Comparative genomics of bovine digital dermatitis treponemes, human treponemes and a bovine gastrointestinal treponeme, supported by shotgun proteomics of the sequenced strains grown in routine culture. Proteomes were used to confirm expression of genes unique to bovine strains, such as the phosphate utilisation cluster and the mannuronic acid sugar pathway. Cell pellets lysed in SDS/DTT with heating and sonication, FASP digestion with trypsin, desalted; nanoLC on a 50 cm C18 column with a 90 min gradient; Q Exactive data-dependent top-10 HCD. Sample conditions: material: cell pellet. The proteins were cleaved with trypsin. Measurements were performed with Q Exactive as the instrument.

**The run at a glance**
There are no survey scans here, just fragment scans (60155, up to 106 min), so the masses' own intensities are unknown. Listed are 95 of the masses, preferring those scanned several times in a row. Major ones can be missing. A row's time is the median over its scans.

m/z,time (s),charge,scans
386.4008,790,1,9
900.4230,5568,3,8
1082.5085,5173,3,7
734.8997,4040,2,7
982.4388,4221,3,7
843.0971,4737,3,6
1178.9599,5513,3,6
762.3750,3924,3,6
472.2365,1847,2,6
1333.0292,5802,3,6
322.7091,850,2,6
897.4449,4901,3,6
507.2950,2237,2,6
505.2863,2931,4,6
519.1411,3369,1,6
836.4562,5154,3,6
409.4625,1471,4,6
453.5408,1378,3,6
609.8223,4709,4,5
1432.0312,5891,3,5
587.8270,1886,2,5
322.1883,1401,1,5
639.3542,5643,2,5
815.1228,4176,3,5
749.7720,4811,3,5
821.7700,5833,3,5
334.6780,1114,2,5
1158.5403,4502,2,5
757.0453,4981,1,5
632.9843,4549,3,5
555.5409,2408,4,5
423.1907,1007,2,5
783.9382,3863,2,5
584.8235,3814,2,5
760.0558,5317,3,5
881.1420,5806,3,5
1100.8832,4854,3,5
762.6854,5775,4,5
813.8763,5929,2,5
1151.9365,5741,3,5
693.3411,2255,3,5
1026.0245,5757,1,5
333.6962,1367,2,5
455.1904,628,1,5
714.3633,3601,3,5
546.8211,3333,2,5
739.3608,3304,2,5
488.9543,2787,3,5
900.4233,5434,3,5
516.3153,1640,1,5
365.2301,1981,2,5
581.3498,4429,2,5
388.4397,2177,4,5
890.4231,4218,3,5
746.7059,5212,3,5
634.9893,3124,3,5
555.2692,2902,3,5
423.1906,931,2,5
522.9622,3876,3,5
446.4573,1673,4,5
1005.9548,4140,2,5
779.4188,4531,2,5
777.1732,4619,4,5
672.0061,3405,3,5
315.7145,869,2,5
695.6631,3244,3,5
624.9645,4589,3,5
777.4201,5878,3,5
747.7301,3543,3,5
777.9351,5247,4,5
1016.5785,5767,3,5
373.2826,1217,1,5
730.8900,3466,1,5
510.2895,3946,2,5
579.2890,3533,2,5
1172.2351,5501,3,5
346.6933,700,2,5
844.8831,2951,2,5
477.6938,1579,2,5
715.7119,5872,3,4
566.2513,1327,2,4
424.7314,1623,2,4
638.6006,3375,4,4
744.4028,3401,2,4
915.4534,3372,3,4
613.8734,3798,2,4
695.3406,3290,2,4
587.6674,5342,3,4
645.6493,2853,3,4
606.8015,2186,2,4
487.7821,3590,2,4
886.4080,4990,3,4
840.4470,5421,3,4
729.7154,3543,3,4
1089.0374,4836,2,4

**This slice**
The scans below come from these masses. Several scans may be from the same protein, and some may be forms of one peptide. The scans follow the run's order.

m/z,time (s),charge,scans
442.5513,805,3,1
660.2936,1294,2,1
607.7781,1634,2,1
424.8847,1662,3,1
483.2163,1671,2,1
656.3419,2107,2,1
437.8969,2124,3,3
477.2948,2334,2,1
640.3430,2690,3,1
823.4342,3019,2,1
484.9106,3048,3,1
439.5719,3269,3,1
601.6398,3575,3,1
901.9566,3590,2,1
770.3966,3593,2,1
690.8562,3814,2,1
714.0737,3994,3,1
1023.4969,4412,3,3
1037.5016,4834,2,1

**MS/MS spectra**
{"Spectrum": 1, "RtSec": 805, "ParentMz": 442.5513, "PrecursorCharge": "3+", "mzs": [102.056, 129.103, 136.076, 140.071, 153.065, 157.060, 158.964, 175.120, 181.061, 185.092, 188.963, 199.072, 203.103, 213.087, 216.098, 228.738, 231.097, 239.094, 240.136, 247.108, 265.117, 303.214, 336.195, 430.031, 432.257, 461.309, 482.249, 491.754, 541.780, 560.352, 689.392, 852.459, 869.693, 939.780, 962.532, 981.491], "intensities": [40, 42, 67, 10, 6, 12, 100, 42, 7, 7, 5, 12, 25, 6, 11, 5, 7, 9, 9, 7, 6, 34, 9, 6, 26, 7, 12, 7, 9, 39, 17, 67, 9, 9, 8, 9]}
Annotation: 175.120 y1 +R | 303.214 y2 +K | 432.257 y3 +E | 560.352 y4 +K | 689.392 y5 +E | 852.459 y6 +Y | 981.491 y7 +E | 541.780 y8++ +T | 336.195 y5-H2O++ | 482.249 y7-H2O++ | 216.098 a2 | 203.103 int. ET-CO | 213.087 int. ET-H2O | 231.097 int. ET | 102.056 Imm-E | 136.076 Imm-Y
Proposed sequence: NETEYEKEKR
Est. probability: 0.99
Protein: Lysine--tRNA ligase (lysS, A0AAE6IV12, Treponema phagedenis)

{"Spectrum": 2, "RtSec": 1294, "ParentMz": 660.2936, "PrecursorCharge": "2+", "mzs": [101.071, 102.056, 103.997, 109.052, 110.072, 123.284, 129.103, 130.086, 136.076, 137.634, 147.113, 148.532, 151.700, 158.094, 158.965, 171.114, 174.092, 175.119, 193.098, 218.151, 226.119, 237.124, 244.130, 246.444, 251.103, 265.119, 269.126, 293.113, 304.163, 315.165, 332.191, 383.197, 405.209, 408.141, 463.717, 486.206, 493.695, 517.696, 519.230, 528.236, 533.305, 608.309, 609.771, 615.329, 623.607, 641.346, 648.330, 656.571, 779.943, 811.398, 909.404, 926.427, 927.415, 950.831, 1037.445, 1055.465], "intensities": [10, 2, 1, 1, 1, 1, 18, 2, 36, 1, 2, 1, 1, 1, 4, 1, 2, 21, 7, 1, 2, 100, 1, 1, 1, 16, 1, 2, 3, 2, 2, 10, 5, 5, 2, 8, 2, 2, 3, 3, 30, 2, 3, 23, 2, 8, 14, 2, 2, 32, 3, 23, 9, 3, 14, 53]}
Annotation: 175.119 y1 +R | 304.163 y2 +E | 405.209 y3 +T | 533.305 y4 +K | 648.330 y5 +D | 811.398 y6 +Y | 926.427 y7 +D | 463.717 y7++ | 1055.465 y8 +E | 528.236 y8++ | 609.771 y9++ +Y | 265.119 b2 +TY | 158.094 y1-NH3 | 909.404 y7-NH3 | 519.230 y8-H2O++ | 237.124 a2 | 244.130 int. DK | 293.113 int. YE | 408.141 int. YED | 102.056 Imm-E | 136.076 Imm-Y
Proposed sequence: TYEDYDKTER
Est. probability: 0.99
Protein: Lysine--tRNA ligase (lysS, A0AAE6IV12, Treponema phagedenis)

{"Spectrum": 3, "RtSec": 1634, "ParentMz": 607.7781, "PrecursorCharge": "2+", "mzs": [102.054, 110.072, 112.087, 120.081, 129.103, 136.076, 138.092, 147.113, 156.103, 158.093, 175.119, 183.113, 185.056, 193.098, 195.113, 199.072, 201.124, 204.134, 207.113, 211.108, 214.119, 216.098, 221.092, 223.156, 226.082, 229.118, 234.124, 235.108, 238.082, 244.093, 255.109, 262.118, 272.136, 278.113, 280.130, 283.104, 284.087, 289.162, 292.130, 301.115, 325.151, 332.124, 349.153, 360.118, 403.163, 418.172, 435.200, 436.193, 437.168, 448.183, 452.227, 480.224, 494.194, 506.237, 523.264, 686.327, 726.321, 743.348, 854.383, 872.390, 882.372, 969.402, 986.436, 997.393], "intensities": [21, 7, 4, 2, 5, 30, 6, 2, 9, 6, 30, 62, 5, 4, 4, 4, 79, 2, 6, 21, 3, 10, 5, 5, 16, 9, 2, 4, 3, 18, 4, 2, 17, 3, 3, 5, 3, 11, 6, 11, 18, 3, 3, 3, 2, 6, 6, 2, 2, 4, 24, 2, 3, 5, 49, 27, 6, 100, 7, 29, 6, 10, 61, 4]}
Annotation: 175.119 y1 +R | 289.162 y2 +N | 452.227 y3 +Y | 523.264 y4 +A | 686.327 y5 +Y | 743.348 y6 +G | 872.390 y7 +E | 986.436 y8 +N | 229.118 b2 +EV | 158.093 y1-NH3 | 272.136 y2-NH3 | 435.200 y3-NH3 | 506.237 y4-NH3 | 726.321 y6-NH3 | 854.383 y7-H2O | 969.402 y8-NH3 | 211.108 b2-H2O | 325.151 b3-H2O | 102.054 a1 | 201.124 a2 | 193.098 int. GY-CO | 207.113 int. YA-CO | 214.119 int. VN | 216.098 int. NE-CO | 221.092 int. GY | 226.082 int. NE-H2O | 235.108 int. YA | 244.093 int. NE | 278.113 int. YN | 283.104 int. NEG-H2O | 292.130 int. GYA | 301.115 int. NEG | 349.153 int. AYN | 112.087 Imm-R-NH3 | 136.076 Imm-Y
Proposed sequence: EVNEGYAYNR
Est. probability: 0.99
Protein: M18 family aminopeptidase (apeB, A0A0B7GVI8, Treponema phagedenis)

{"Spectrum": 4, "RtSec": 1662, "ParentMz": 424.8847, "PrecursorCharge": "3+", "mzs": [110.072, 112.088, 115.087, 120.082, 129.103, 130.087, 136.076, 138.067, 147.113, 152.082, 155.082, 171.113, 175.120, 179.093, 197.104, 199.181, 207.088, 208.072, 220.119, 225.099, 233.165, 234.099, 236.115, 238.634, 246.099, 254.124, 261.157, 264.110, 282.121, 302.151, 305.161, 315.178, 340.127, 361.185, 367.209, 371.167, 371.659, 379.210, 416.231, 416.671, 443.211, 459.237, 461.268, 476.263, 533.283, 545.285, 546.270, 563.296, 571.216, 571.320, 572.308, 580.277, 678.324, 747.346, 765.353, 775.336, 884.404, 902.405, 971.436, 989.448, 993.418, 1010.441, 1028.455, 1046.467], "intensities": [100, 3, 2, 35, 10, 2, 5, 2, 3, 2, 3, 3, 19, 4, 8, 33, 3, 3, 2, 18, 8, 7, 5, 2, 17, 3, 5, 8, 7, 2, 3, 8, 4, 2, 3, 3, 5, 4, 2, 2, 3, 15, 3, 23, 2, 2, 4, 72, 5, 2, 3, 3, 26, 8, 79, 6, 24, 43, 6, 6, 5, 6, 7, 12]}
Annotation: 175.120 y1 +R | 379.210 y3 +GF | 476.263 y4 +P | 238.634 y4++ | 563.296 y5 +S | 678.324 y6 +D | 765.353 y7 +S | 902.405 y8 +H | 989.448 y9 +S | 1046.467 y10 +G | 580.277 y11++ +I | 305.161 y2-NH3 | 459.237 y4-NH3 | 545.285 y5-H2O | 546.270 y5-NH3 | 747.346 y7-H2O | 884.404 y8-H2O | 971.436 y9-H2O | 1028.455 y10-H2O | 199.181 a2 | 155.082 int. PG | 171.113 int. IG | 197.104 int. SH-CO | 207.088 int. SH-H2O | 225.099 int. SH | 264.110 int. GSH-H2O | 282.121 int. GSH | 302.151 int. PGF | 340.127 int. HSD | 110.072 Imm-H | 112.088 Imm-R-NH3 | 120.082 Imm-F
Proposed sequence: IIGSHSDSPGFR
Est. probability: 0.99
Protein: M18 family aminopeptidase (apeB, A0A0B7GVI8, Treponema phagedenis)

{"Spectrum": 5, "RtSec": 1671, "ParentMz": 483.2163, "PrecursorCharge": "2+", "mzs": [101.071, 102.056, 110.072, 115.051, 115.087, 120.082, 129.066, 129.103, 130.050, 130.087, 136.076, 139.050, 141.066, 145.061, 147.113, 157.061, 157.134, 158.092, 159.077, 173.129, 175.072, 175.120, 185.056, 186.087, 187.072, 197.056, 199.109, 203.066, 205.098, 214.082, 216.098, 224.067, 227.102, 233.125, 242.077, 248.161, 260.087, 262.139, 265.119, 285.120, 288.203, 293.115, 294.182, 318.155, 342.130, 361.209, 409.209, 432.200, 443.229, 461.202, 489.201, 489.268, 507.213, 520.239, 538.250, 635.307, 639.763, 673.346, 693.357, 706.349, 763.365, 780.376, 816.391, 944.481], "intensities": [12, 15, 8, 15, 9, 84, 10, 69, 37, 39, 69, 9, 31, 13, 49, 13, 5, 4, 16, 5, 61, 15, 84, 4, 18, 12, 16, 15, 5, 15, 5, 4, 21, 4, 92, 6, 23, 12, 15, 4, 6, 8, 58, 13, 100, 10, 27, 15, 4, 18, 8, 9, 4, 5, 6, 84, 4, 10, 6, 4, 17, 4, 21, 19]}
Annotation: 147.113 y1 +K | 294.182 y2 +F | 409.209 y3 +D | 538.250 y4 +E | 635.307 y5 +P | 318.155 y5++ | 706.349 y6 +A | 763.365 y7 +G | 203.066 b2 +DS | 260.087 b3 +G | 129.103 y1-H2O | 130.087 y1-NH3 | 520.239 y4-H2O | 185.056 b2-H2O | 242.077 b3-H2O | 175.072 a2 | 101.071 int. GA-CO | 129.066 int. GA | 145.061 int. SG | 199.109 int. PE-CO | 216.098 int. SGA | 227.102 int. PE | 342.130 int. PED | 489.201 int. PEDF | 102.056 Imm-E | 120.082 Imm-F
Proposed sequence: DSGAPEDFK
Est. probability: 0.99
Protein: Lysine--tRNA ligase (lysS, A0AAE6IV12, Treponema phagedenis)

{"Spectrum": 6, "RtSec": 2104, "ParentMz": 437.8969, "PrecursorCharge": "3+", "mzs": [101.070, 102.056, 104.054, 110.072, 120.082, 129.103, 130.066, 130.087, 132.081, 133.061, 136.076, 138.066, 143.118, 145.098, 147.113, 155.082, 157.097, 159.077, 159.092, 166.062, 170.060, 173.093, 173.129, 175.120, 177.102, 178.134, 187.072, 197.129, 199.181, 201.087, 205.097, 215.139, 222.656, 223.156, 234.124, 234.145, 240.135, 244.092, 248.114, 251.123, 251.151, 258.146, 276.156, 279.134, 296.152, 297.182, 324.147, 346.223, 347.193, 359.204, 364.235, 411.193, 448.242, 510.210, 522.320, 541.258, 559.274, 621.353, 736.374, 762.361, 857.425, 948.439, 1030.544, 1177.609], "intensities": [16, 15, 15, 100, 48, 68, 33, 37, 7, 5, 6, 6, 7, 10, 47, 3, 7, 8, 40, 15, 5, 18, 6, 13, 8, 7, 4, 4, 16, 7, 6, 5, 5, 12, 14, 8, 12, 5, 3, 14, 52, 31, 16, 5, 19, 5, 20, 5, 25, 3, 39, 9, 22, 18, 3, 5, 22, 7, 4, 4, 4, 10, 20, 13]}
Annotation: 147.113 y1 +K | 276.156 y2 +E | 347.193 y3 +A | 448.242 y4 +T | 762.361 y7 +ADQ | 948.439 y8 +W | 364.235 b3 +LLH | 621.353 b5 +WA | 736.374 b6 +D | 129.103 y1-H2O | 130.087 y1-NH3 | 258.146 y2-H2O | 130.066 y2-NH3++ | 559.274 y5-NH3 | 346.223 b3-H2O | 199.181 a2 | 145.098 int. TA-CO | 155.082 int. TA-H2O | 159.077 int. AD-CO | 173.093 int. TA | 187.072 int. AD | 201.087 int. AE | 223.156 int. LH-CO | 244.092 int. DQ | 251.151 int. LH | 296.152 int. HW-CO | 324.147 int. HW | 510.210 int. HWAD | 101.070 Imm-Q | 102.056 Imm-E | 110.072 Imm-H | 159.092 Imm-W
Proposed sequence: LLHWADQTAEK
Est. probability: 0.80
Other candidates: LHLWADQTAEK, probability 0.20
The peaks leave doubt about the order of one residue pair.
Protein: Lysine--tRNA ligase (lysS, A0AAE6IV12, Treponema phagedenis), if the peptide is right

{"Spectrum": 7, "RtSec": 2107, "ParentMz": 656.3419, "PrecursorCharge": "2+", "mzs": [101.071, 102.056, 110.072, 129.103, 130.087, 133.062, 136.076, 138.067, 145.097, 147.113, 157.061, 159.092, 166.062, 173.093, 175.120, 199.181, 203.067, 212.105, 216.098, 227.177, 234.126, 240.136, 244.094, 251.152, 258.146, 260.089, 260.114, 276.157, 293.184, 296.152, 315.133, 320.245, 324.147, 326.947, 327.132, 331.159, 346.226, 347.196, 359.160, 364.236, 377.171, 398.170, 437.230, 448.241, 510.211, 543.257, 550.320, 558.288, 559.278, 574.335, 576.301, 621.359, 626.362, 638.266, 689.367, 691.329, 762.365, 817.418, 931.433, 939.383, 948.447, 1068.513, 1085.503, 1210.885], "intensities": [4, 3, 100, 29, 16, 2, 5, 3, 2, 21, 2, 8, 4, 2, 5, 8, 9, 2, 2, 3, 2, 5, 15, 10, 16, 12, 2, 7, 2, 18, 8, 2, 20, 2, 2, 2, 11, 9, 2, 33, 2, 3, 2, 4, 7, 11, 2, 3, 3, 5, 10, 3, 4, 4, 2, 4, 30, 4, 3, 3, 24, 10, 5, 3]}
Annotation: 147.113 y1 +K | 276.157 y2 +E | 347.196 y3 +A | 448.241 y4 +T | 576.301 y5 +Q | 691.329 y6 +D | 762.365 y7 +A | 948.447 y8 +W | 1085.503 y9 +H | 543.257 y9++ | 227.177 b2 +LL | 364.236 b3 +H | 550.320 b4 +W | 621.359 b5 +A | 129.103 y1-H2O | 130.087 y1-NH3 | 258.146 y2-H2O | 558.288 y5-H2O | 559.278 y5-NH3 | 346.226 b3-H2O | 199.181 a2 | 145.097 int. TA-CO | 173.093 int. TA | 216.098 int. DQ-CO | 244.094 int. DQ | 251.152 int. LH | 296.152 int. HW-CO | 315.133 int. ADQ | 324.147 int. HW | 437.230 int. LHW | 510.211 int. HWAD | 101.071 Imm-Q | 102.056 Imm-E | 110.072 Imm-H | 159.092 Imm-W
Proposed sequence: LLHWADQTAEK
Est. probability: 0.99
Protein: Lysine--tRNA ligase (lysS, A0AAE6IV12, Treponema phagedenis)

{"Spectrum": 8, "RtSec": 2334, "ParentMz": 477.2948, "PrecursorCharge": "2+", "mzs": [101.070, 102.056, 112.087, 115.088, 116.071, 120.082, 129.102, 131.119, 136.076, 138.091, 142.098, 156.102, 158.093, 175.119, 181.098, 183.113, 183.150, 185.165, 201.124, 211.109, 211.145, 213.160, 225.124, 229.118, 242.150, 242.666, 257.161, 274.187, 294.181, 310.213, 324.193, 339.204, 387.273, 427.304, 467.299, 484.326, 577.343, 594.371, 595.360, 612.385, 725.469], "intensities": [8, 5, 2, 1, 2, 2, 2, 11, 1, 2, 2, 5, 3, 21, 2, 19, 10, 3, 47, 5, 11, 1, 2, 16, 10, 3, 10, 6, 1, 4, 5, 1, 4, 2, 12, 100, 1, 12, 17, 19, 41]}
Annotation: 175.119 y1 +R | 274.187 y2 +V | 387.273 y3 +I | 484.326 y4 +P | 242.666 y4++ | 612.385 y5 +Q | 725.469 y6 +L | 229.118 b2 +EV | 158.093 y1-NH3 | 257.161 y2-NH3 | 467.299 y4-NH3 | 595.360 y5-NH3 | 211.109 b2-H2O | 324.193 b3-H2O | 102.056 a1 | 201.124 a2 | 183.150 int. PI-CO | 185.165 int. VL-CO | 211.145 int. PI | 213.160 int. VL | 242.150 int. LQ | 310.213 int. PIV | 339.204 int. LQP | 101.070 Imm-Q | 112.087 Imm-R-NH3
Proposed sequence: EVLQPIVR
Est. probability: 0.99
Protein: M18 family aminopeptidase (apeB, A0A0B7GVI8, Treponema phagedenis)

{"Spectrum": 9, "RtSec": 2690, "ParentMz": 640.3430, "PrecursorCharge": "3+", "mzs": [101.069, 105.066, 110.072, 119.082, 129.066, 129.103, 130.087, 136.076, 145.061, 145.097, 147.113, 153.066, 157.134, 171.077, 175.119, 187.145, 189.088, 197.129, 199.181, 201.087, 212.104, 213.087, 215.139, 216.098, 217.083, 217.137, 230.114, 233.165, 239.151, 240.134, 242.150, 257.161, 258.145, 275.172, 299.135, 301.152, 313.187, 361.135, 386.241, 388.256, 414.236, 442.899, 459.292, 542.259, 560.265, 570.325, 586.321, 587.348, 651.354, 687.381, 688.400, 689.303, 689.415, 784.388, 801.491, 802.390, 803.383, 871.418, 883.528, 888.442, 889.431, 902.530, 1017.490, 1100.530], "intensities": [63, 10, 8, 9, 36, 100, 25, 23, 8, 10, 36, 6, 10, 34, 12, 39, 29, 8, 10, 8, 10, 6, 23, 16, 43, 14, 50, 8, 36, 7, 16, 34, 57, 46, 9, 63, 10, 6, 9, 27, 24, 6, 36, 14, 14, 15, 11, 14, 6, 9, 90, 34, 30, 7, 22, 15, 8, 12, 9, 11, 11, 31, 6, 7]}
Annotation: 147.113 y1 +K | 275.172 y2 +Q | 388.256 y3 +I | 459.292 y4 +A | 587.348 y5 +Q | 688.400 y6 +T | 801.491 y7 +I | 902.530 y8 +T | 217.083 b2 +TD | 361.135 b4 +GS | 560.265 b6 +KA | 689.303 b7 +E | 802.390 b8 +L | 889.431 b9 +S | 1017.490 b10 +Q | 129.103 y1-H2O | 130.087 y1-NH3 | 257.161 y2-H2O | 258.145 y2-NH3 | 570.325 y5-NH3 | 542.259 b6-H2O | 784.388 b8-H2O | 871.418 b9-H2O | 1100.530 b11-H2O | 189.088 a2 | 145.061 int. GS | 187.145 int. TI-CO | 197.129 int. TI-H2O | 201.087 int. AE | 212.104 int. QT-H2O | 215.139 int. TI | 216.098 int. SQ | 230.114 int. QT | 242.150 int. IQ | 301.152 int. TQA | 313.187 int. QAI | 414.236 int. ITQA
Proposed sequence: TDGSKAELSQTITQAIQK
Est. probability: 0.99
Protein: Lysine--tRNA ligase (lysS, A0AAE6IV12, Treponema phagedenis)

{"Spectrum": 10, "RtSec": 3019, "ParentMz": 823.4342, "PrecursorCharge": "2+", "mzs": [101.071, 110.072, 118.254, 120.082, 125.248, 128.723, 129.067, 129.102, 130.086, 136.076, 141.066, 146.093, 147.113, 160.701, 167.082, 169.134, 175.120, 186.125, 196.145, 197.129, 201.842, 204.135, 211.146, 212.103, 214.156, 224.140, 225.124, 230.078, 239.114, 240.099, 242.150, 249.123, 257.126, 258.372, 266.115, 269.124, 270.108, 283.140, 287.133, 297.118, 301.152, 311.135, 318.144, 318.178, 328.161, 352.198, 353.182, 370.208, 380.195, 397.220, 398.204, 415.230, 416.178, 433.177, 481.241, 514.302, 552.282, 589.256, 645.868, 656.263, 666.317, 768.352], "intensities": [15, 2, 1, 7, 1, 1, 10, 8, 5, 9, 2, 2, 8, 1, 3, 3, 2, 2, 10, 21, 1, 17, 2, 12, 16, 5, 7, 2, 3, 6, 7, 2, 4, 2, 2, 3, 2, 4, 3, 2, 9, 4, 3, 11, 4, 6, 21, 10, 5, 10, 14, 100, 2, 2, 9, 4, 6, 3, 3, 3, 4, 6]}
Annotation: 147.113 y1 +K | 204.135 y2 +G | 318.178 y3 +N | 415.230 y4 +P | 514.302 y5 +V | 242.150 b2 +QL | 370.208 b3 +Q | 129.102 y1-H2O | 130.086 y1-NH3 | 186.125 y2-H2O | 301.152 y3-NH3 | 397.220 y4-H2O | 398.204 y4-NH3 | 224.140 b2-H2O | 225.124 b2-NH3 | 352.198 b3-H2O | 353.182 b3-NH3 | 481.241 b4-NH3 | 552.282 b5-NH3 | 666.317 b6-H2O | 768.352 b7-NH3 | 101.071 a1 | 214.156 a2 | 169.134 int. VP-CO | 197.129 int. VP | 212.103 int. PN | 249.123 int. TF | 257.126 int. QQ | 269.124 int. PNG | 328.161 int. QQA | 416.178 int. QADT | 120.082 Imm-F
Proposed sequence: QLQQADTFSLVPNGK
Est. probability: 0.99
Protein: M18 family aminopeptidase (apeB, A0A0B7GVI8, Treponema phagedenis)

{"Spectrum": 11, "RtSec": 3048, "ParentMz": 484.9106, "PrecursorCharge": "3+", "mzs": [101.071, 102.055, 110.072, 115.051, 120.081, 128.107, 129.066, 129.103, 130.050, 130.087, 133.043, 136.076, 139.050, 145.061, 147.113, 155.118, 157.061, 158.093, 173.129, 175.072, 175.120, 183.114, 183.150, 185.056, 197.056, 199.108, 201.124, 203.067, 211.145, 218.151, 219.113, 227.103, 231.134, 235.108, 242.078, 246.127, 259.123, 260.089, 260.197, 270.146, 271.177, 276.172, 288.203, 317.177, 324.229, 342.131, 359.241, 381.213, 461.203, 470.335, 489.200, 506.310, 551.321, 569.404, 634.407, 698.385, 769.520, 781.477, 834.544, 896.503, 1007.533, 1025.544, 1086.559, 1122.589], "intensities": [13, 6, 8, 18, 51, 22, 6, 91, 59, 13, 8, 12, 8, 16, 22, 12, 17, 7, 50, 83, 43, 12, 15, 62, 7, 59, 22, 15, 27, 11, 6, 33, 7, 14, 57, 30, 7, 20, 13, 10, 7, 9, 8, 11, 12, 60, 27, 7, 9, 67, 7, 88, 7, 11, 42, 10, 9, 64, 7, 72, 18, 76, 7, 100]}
Relative to scan 5, the neutral mass is about 487.29 Da heavier. Recurring here: scan 5's b2 and b3. Moved by the same mass: scan 5's y1 to 634.407 (y5 here), y2 to 781.477 (y6 here), y3 to 896.503 (y7 here), y4 to 1025.544 (y8 here), y5 to 1122.589 (y9 here).
Annotation: 175.120 y1 +R | 288.203 y2 +L | 359.241 y3 +A | 506.310 y4 +F | 634.407 y5 +K | 781.477 y6 +F | 896.503 y7 +D | 1025.544 y8 +E | 1122.589 y9 +P | 203.067 b2 +DS | 260.089 b3 +G | 158.093 y1-NH3 | 271.177 y2-NH3 | 1007.533 y8-H2O | 185.056 b2-H2O | 242.078 b3-H2O | 175.072 a2 | 101.071 int. GA-CO | 129.066 int. GA | 145.061 int. SG | 199.108 int. PE-CO | 219.113 int. FA | 227.103 int. PE | 276.172 int. FK | 342.131 int. PED | 489.200 int. PEDF | 102.055 Imm-E | 120.081 Imm-F
Proposed sequence: DSGAPEDFKFALR
Est. probability: 0.99
Protein: Lysine--tRNA ligase (lysS, A0AAE6IV12, Treponema phagedenis)

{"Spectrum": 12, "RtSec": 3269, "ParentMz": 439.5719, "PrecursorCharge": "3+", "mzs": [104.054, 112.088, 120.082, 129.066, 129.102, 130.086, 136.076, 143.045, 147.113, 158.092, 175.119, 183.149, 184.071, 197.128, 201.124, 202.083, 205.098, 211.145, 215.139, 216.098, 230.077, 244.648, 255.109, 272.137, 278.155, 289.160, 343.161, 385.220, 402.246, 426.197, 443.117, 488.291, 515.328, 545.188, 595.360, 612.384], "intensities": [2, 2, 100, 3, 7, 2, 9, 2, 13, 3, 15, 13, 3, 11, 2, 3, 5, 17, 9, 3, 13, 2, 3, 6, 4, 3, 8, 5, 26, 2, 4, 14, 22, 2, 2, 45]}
Annotation: 175.119 y1 +R | 289.160 y2 +N | 402.246 y3 +I | 515.328 y4 +I | 612.384 y5 +P | 230.077 b2 +ND | 343.161 b3 +I | 158.092 y1-NH3 | 272.137 y2-NH3 | 385.220 y3-NH3 | 595.360 y5-NH3 | 426.197 b4-H2O | 202.083 a2 | 183.149 int. PI-CO | 197.128 int. IT-H2O | 211.145 int. PI | 215.139 int. IT | 216.098 int. TN | 112.088 Imm-R-NH3 | 120.082 Imm-F
Proposed sequence: NDITNFPIINR
Est. probability: 0.99
Protein: M18 family aminopeptidase (apeB, A0A0B7GVI8, Treponema phagedenis)

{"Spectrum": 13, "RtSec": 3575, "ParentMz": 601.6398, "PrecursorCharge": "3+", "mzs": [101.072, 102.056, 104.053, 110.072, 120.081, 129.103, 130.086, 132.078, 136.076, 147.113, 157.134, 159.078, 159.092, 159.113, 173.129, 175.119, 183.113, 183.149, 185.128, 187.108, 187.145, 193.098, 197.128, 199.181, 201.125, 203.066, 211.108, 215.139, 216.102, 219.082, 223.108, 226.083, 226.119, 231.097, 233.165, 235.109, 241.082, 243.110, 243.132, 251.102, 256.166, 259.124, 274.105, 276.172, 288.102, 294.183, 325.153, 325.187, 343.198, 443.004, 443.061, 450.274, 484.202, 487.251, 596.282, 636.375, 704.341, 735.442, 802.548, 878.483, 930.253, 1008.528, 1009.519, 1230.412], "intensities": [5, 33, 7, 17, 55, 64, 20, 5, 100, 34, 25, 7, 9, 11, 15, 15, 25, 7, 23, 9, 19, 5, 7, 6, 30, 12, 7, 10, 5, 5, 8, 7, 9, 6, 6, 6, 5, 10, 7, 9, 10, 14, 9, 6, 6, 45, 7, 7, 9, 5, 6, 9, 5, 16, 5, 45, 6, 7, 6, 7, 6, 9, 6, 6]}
Annotation: 147.113 y1 +K | 294.183 y2 +F | 197.128 y3++ +V | 450.274 y4 +G | 636.375 y6 +SV | 735.442 y7 +V | 1008.528 y10 +SDA | 185.128 b2 +LA | 256.166 b3 +A | 343.198 b4 +S | 129.103 y1-H2O | 130.086 y1-NH3 | 276.172 y2-H2O | 325.187 b4-H2O | 157.134 a2 | 159.078 int. AS | 159.113 int. VS-CO | 187.108 int. VS | 203.066 int. SD | 219.082 int. SM | 223.108 int. SY-CO | 235.109 int. YA | 251.102 int. SY | 274.105 int. ASD | 104.053 Imm-M | 120.081 Imm-F | 136.076 Imm-Y
Proposed sequence: LAASMSYASDAVSVGVFK
Est. probability: 0.99
Protein: M18 family aminopeptidase (apeB, A0A0B7GVI8, Treponema phagedenis)

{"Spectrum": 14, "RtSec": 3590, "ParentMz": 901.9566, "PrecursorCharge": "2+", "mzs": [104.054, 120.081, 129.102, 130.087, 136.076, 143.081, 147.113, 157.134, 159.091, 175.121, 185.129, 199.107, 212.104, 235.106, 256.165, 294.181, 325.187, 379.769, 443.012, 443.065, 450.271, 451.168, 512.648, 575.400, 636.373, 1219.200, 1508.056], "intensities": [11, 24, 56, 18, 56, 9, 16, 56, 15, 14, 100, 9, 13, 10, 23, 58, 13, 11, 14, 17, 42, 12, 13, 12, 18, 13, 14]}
Same neutral mass as scan 13, at another charge and at about the same time. The peaks in common include that scan's b2, b3, y1, y2, y4 and y6.
Annotation: 147.113 y1 +K | 294.181 y2 +F | 450.271 y4 +GV | 636.373 y6 +SV | 185.129 b2 +LA | 256.165 b3 +A | 129.102 y1-H2O | 130.087 y1-NH3 | 325.187 b4-H2O | 157.134 a2 | 143.081 int. AA | 235.106 int. YA | 104.054 Imm-M | 120.081 Imm-F | 136.076 Imm-Y
Proposed sequence: LAASMSYASDAVSVGVFK
Est. probability: 0.90
Protein: M18 family aminopeptidase (apeB, A0A0B7GVI8, Treponema phagedenis)

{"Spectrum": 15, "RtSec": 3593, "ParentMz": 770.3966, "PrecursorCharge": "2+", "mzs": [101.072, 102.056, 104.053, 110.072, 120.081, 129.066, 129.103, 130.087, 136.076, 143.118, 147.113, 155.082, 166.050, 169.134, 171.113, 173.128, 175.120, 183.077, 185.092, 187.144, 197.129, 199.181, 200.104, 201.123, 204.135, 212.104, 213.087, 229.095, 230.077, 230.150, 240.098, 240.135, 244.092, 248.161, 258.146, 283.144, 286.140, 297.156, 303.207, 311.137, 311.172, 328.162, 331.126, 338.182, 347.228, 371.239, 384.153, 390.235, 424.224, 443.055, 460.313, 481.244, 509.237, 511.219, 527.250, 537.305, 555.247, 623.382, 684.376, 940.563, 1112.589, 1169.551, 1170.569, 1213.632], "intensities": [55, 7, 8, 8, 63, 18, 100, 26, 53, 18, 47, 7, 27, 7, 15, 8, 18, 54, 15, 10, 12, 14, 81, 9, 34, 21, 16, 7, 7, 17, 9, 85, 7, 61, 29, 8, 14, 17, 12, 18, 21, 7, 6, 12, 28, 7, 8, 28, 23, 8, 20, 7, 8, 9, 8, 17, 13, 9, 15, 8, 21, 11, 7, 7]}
Annotation: 147.113 y1 +K | 204.135 y2 +G | 303.207 y3 +V | 390.235 y4 +S | 537.305 y5 +F | 684.376 y6 +F | 1169.551 y11 | 258.146 b3 +GSI | 129.103 y1-H2O | 130.087 y1-NH3 | 240.135 b3-H2O | 230.150 a3 | 481.244 int. FFSV | 511.219 int. EFFS | 102.056 Imm-E | 120.081 Imm-F
Proposed sequence: GSILGANNEFFSVGK
Est. probability: 0.99
Protein: M18 family aminopeptidase (apeB, A0A0B7GVI8, Treponema phagedenis)

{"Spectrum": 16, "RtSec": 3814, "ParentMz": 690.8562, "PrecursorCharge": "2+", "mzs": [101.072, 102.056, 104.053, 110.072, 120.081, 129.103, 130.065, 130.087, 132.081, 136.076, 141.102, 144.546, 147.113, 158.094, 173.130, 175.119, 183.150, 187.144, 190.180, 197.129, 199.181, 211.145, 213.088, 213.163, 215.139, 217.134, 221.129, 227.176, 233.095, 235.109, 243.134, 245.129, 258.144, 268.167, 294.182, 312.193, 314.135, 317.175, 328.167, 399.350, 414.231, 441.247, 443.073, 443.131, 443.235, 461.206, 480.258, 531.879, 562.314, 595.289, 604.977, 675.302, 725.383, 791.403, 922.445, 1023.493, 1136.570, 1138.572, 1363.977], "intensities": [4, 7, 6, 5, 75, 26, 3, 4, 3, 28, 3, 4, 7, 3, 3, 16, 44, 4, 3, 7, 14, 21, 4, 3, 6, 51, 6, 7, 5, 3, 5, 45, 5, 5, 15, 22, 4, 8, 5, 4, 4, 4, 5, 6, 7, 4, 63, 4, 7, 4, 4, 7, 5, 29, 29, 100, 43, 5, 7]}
Annotation: 175.119 y1 +R | 480.258 y4 +TFG | 595.289 y5 +D | 791.403 y7 +VP | 922.445 y8 +M | 1023.493 y9 +T | 1136.570 y10 +I | 245.129 b2 +FP | 158.094 y1-NH3 | 441.247 b4-H2O | 217.134 a2 | 183.150 int. PI-CO | 187.144 int. IT-CO | 197.129 int. VP | 211.145 int. PI | 213.088 int. PD | 215.139 int. IT | 233.095 int. TM | 294.182 int. PIT-H2O | 312.193 int. PIT | 314.135 int. PDT | 328.167 int. MVP | 443.235 int. PITM | 461.206 int. PDTF | 104.053 Imm-M | 120.081 Imm-F
Proposed sequence: FPITMVPDTFGR
Est. probability: 0.99
Protein: Lysine--tRNA ligase (lysS, A0AAE6IV12, Treponema phagedenis)

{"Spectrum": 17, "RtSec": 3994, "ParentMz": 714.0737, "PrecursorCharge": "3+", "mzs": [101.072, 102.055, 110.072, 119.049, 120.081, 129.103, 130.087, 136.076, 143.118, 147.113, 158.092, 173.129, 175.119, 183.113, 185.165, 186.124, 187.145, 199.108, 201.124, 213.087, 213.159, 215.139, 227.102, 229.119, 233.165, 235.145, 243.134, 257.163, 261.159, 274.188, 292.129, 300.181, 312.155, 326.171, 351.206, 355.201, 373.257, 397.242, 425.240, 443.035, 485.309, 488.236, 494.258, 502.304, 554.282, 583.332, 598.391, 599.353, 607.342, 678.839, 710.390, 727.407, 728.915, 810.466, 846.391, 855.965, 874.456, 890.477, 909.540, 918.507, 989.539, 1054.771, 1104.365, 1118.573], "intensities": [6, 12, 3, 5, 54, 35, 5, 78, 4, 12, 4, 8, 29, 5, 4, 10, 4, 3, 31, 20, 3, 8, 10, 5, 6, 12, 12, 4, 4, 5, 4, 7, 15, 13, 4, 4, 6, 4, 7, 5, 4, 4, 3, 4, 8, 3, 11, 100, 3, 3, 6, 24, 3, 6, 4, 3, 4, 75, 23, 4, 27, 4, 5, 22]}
Annotation: 175.119 y1 +R | 274.188 y2 +V | 373.257 y3 +V | 502.304 y4 +E | 599.353 y5 +P | 300.181 y5++ | 727.407 y6 +Q | 890.477 y7 +Y | 989.539 y8 +V | 1118.573 y9 +E | 186.124 b2 +GK | 485.309 b5 +VIS | 598.391 b6 +L | 810.466 b8 +PD | 909.540 b9 +V | 158.092 y1-NH3 | 257.163 y2-NH3 | 710.390 y6-NH3 | 355.201 y6-H2O++ | 607.342 y10-H2O++ | 173.129 int. IS-CO | 183.113 int. IS-H2O | 185.165 int. VI-CO | 199.108 int. PE-CO | 201.124 int. IS | 213.087 int. PD | 213.159 int. VI | 215.139 int. LE-CO | 227.102 int. PE | 229.119 int. EV | 243.134 int. LE | 292.129 int. YQ | 312.155 int. PDV | 326.171 int. LPD | 425.240 int. LPDV | 554.282 int. PDVLE | 101.072 Imm-Q | 102.055 Imm-E | 136.076 Imm-Y
Proposed sequence: GKVISLPDVLEVYQPEVVR
Est. probability: 0.99
Protein: Lysine--tRNA ligase (lysS, A0AAE6IV12, Treponema phagedenis)

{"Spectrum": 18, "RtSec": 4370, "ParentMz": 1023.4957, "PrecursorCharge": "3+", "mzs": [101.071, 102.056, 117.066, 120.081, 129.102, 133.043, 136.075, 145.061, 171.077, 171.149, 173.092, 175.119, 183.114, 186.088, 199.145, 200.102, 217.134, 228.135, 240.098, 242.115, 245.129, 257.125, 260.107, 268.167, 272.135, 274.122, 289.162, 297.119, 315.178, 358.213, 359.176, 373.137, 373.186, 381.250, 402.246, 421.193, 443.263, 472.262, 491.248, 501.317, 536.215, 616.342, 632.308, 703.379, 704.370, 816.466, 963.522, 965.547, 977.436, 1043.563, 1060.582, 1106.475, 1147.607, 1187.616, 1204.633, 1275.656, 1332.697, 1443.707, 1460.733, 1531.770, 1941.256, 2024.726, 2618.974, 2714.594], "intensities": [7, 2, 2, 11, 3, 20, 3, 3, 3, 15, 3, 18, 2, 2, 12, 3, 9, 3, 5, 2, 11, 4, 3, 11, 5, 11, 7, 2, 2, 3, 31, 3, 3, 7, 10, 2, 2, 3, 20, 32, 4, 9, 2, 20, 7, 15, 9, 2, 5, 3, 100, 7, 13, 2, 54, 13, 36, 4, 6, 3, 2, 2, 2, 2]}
Annotation: 175.119 y1 +R | 289.162 y2 +N | 402.246 y3 +L | 501.317 y4 +V | 616.342 y5 +D | 703.379 y6 +S | 816.466 y7 +L | 963.522 y8 +F | 1060.582 y9 +P | 1147.607 y10 +S | 1204.633 y11 +G | 1275.656 y12 +A | 1332.697 y13 +G | 1460.733 y14 +Q | 1531.770 y15 +A | 199.145 b2 +VV | 359.176 b3 +C[+57.0215] | 472.262 b4 +I | 977.436 b8 | 1106.475 b9 +E | 272.135 y2-NH3 | 1043.563 y9-NH3 | 1187.616 y11-NH3 | 1443.707 y14-NH3 | 171.149 a2 | 117.066 int. GS-CO | 145.061 int. GS | 173.092 int. TA | 186.088 int. QG | 200.102 int. AQ | 217.134 int. PF-CO | 228.135 int. LN | 242.115 int. GSP | 245.129 int. PF | 257.125 int. AQG | 260.107 int. VC[+57.0215] | 274.122 int. C[+57.0215]I | 358.213 int. PFL | 373.137 int. NEE | 421.193 int. C[+57.0215]IF | 536.215 int. C[+57.0215]IFD | 101.071 Imm-Q | 102.056 Imm-E | 120.081 Imm-F | 133.043 Imm-C(cam)
Proposed sequence: VVC[+57.0215]IFDNEEVGSSTAQGAGSPFLSDVLNR
Est. probability: 0.99
Protein: M18 family aminopeptidase (apeB, A0A0B7GVI8, Treponema phagedenis)

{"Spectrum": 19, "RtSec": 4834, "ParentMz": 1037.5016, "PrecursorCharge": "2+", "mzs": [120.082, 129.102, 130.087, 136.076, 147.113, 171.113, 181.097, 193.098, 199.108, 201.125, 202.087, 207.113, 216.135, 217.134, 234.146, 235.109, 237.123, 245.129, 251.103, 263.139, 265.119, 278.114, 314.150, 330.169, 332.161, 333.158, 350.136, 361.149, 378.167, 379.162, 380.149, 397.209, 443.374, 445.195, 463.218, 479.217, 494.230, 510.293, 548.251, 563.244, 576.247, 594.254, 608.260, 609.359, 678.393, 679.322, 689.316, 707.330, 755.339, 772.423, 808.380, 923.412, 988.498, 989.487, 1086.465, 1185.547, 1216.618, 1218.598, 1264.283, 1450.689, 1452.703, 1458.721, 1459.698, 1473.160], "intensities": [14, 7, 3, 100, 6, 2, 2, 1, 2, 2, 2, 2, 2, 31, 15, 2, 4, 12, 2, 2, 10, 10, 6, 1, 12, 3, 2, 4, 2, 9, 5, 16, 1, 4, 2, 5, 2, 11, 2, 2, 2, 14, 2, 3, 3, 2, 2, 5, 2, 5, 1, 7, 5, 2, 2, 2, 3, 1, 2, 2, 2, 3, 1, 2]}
Annotation: -
Proposed sequence: unidentified

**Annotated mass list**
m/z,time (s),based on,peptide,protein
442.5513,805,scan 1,NETEYEKEKR,lysS
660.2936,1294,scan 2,TYEDYDKTER,lysS
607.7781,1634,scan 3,EVNEGYAYNR,apeB
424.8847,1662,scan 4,IIGSHSDSPGFR,apeB
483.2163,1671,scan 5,DSGAPEDFK,lysS
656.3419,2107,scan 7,LLHWADQTAEK,lysS
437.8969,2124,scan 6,LLHWADQTAEK (uncertain),"lysS, if the peptide is right"
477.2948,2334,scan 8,EVLQPIVR,apeB
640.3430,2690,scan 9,TDGSKAELSQTITQAIQK,lysS
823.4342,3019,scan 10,QLQQADTFSLVPNGK,apeB
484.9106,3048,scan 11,DSGAPEDFKFALR,lysS
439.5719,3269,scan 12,NDITNFPIINR,apeB
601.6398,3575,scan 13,LAASMSYASDAVSVGVFK,apeB
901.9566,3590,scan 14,LAASMSYASDAVSVGVFK,apeB
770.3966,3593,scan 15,GSILGANNEFFSVGK,apeB
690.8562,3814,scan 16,FPITMVPDTFGR,lysS
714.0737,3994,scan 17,GKVISLPDVLEVYQPEVVR,lysS
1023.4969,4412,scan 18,VVC[+57.0215]IFDNEEVGSSTAQGAGSPFLSDVLNR,apeB
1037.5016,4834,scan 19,not assigned,-

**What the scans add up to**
- Scans 1, 2, 5, 7, 9, 11, 16 and 17: 8 peptides of Lysine--tRNA ligase (lysS, A0AAE6IV12, Treponema phagedenis). These scans cover residues 7-17, 96-107, 293-311, 334-343, 353-362 and 427-457 of its 528 residues. Scan 6 may belong here too.
- Scans 3, 4, 8, 10, 12, 13, 14, 15 and 18: 8 peptides of M18 family aminopeptidase (apeB, A0A0B7GVI8, Treponema phagedenis). These scans cover residues 35-49, 75-86, 132-139, 160-169, 218-232, 257-285, 322-332 and 338-355 of its 426 residues.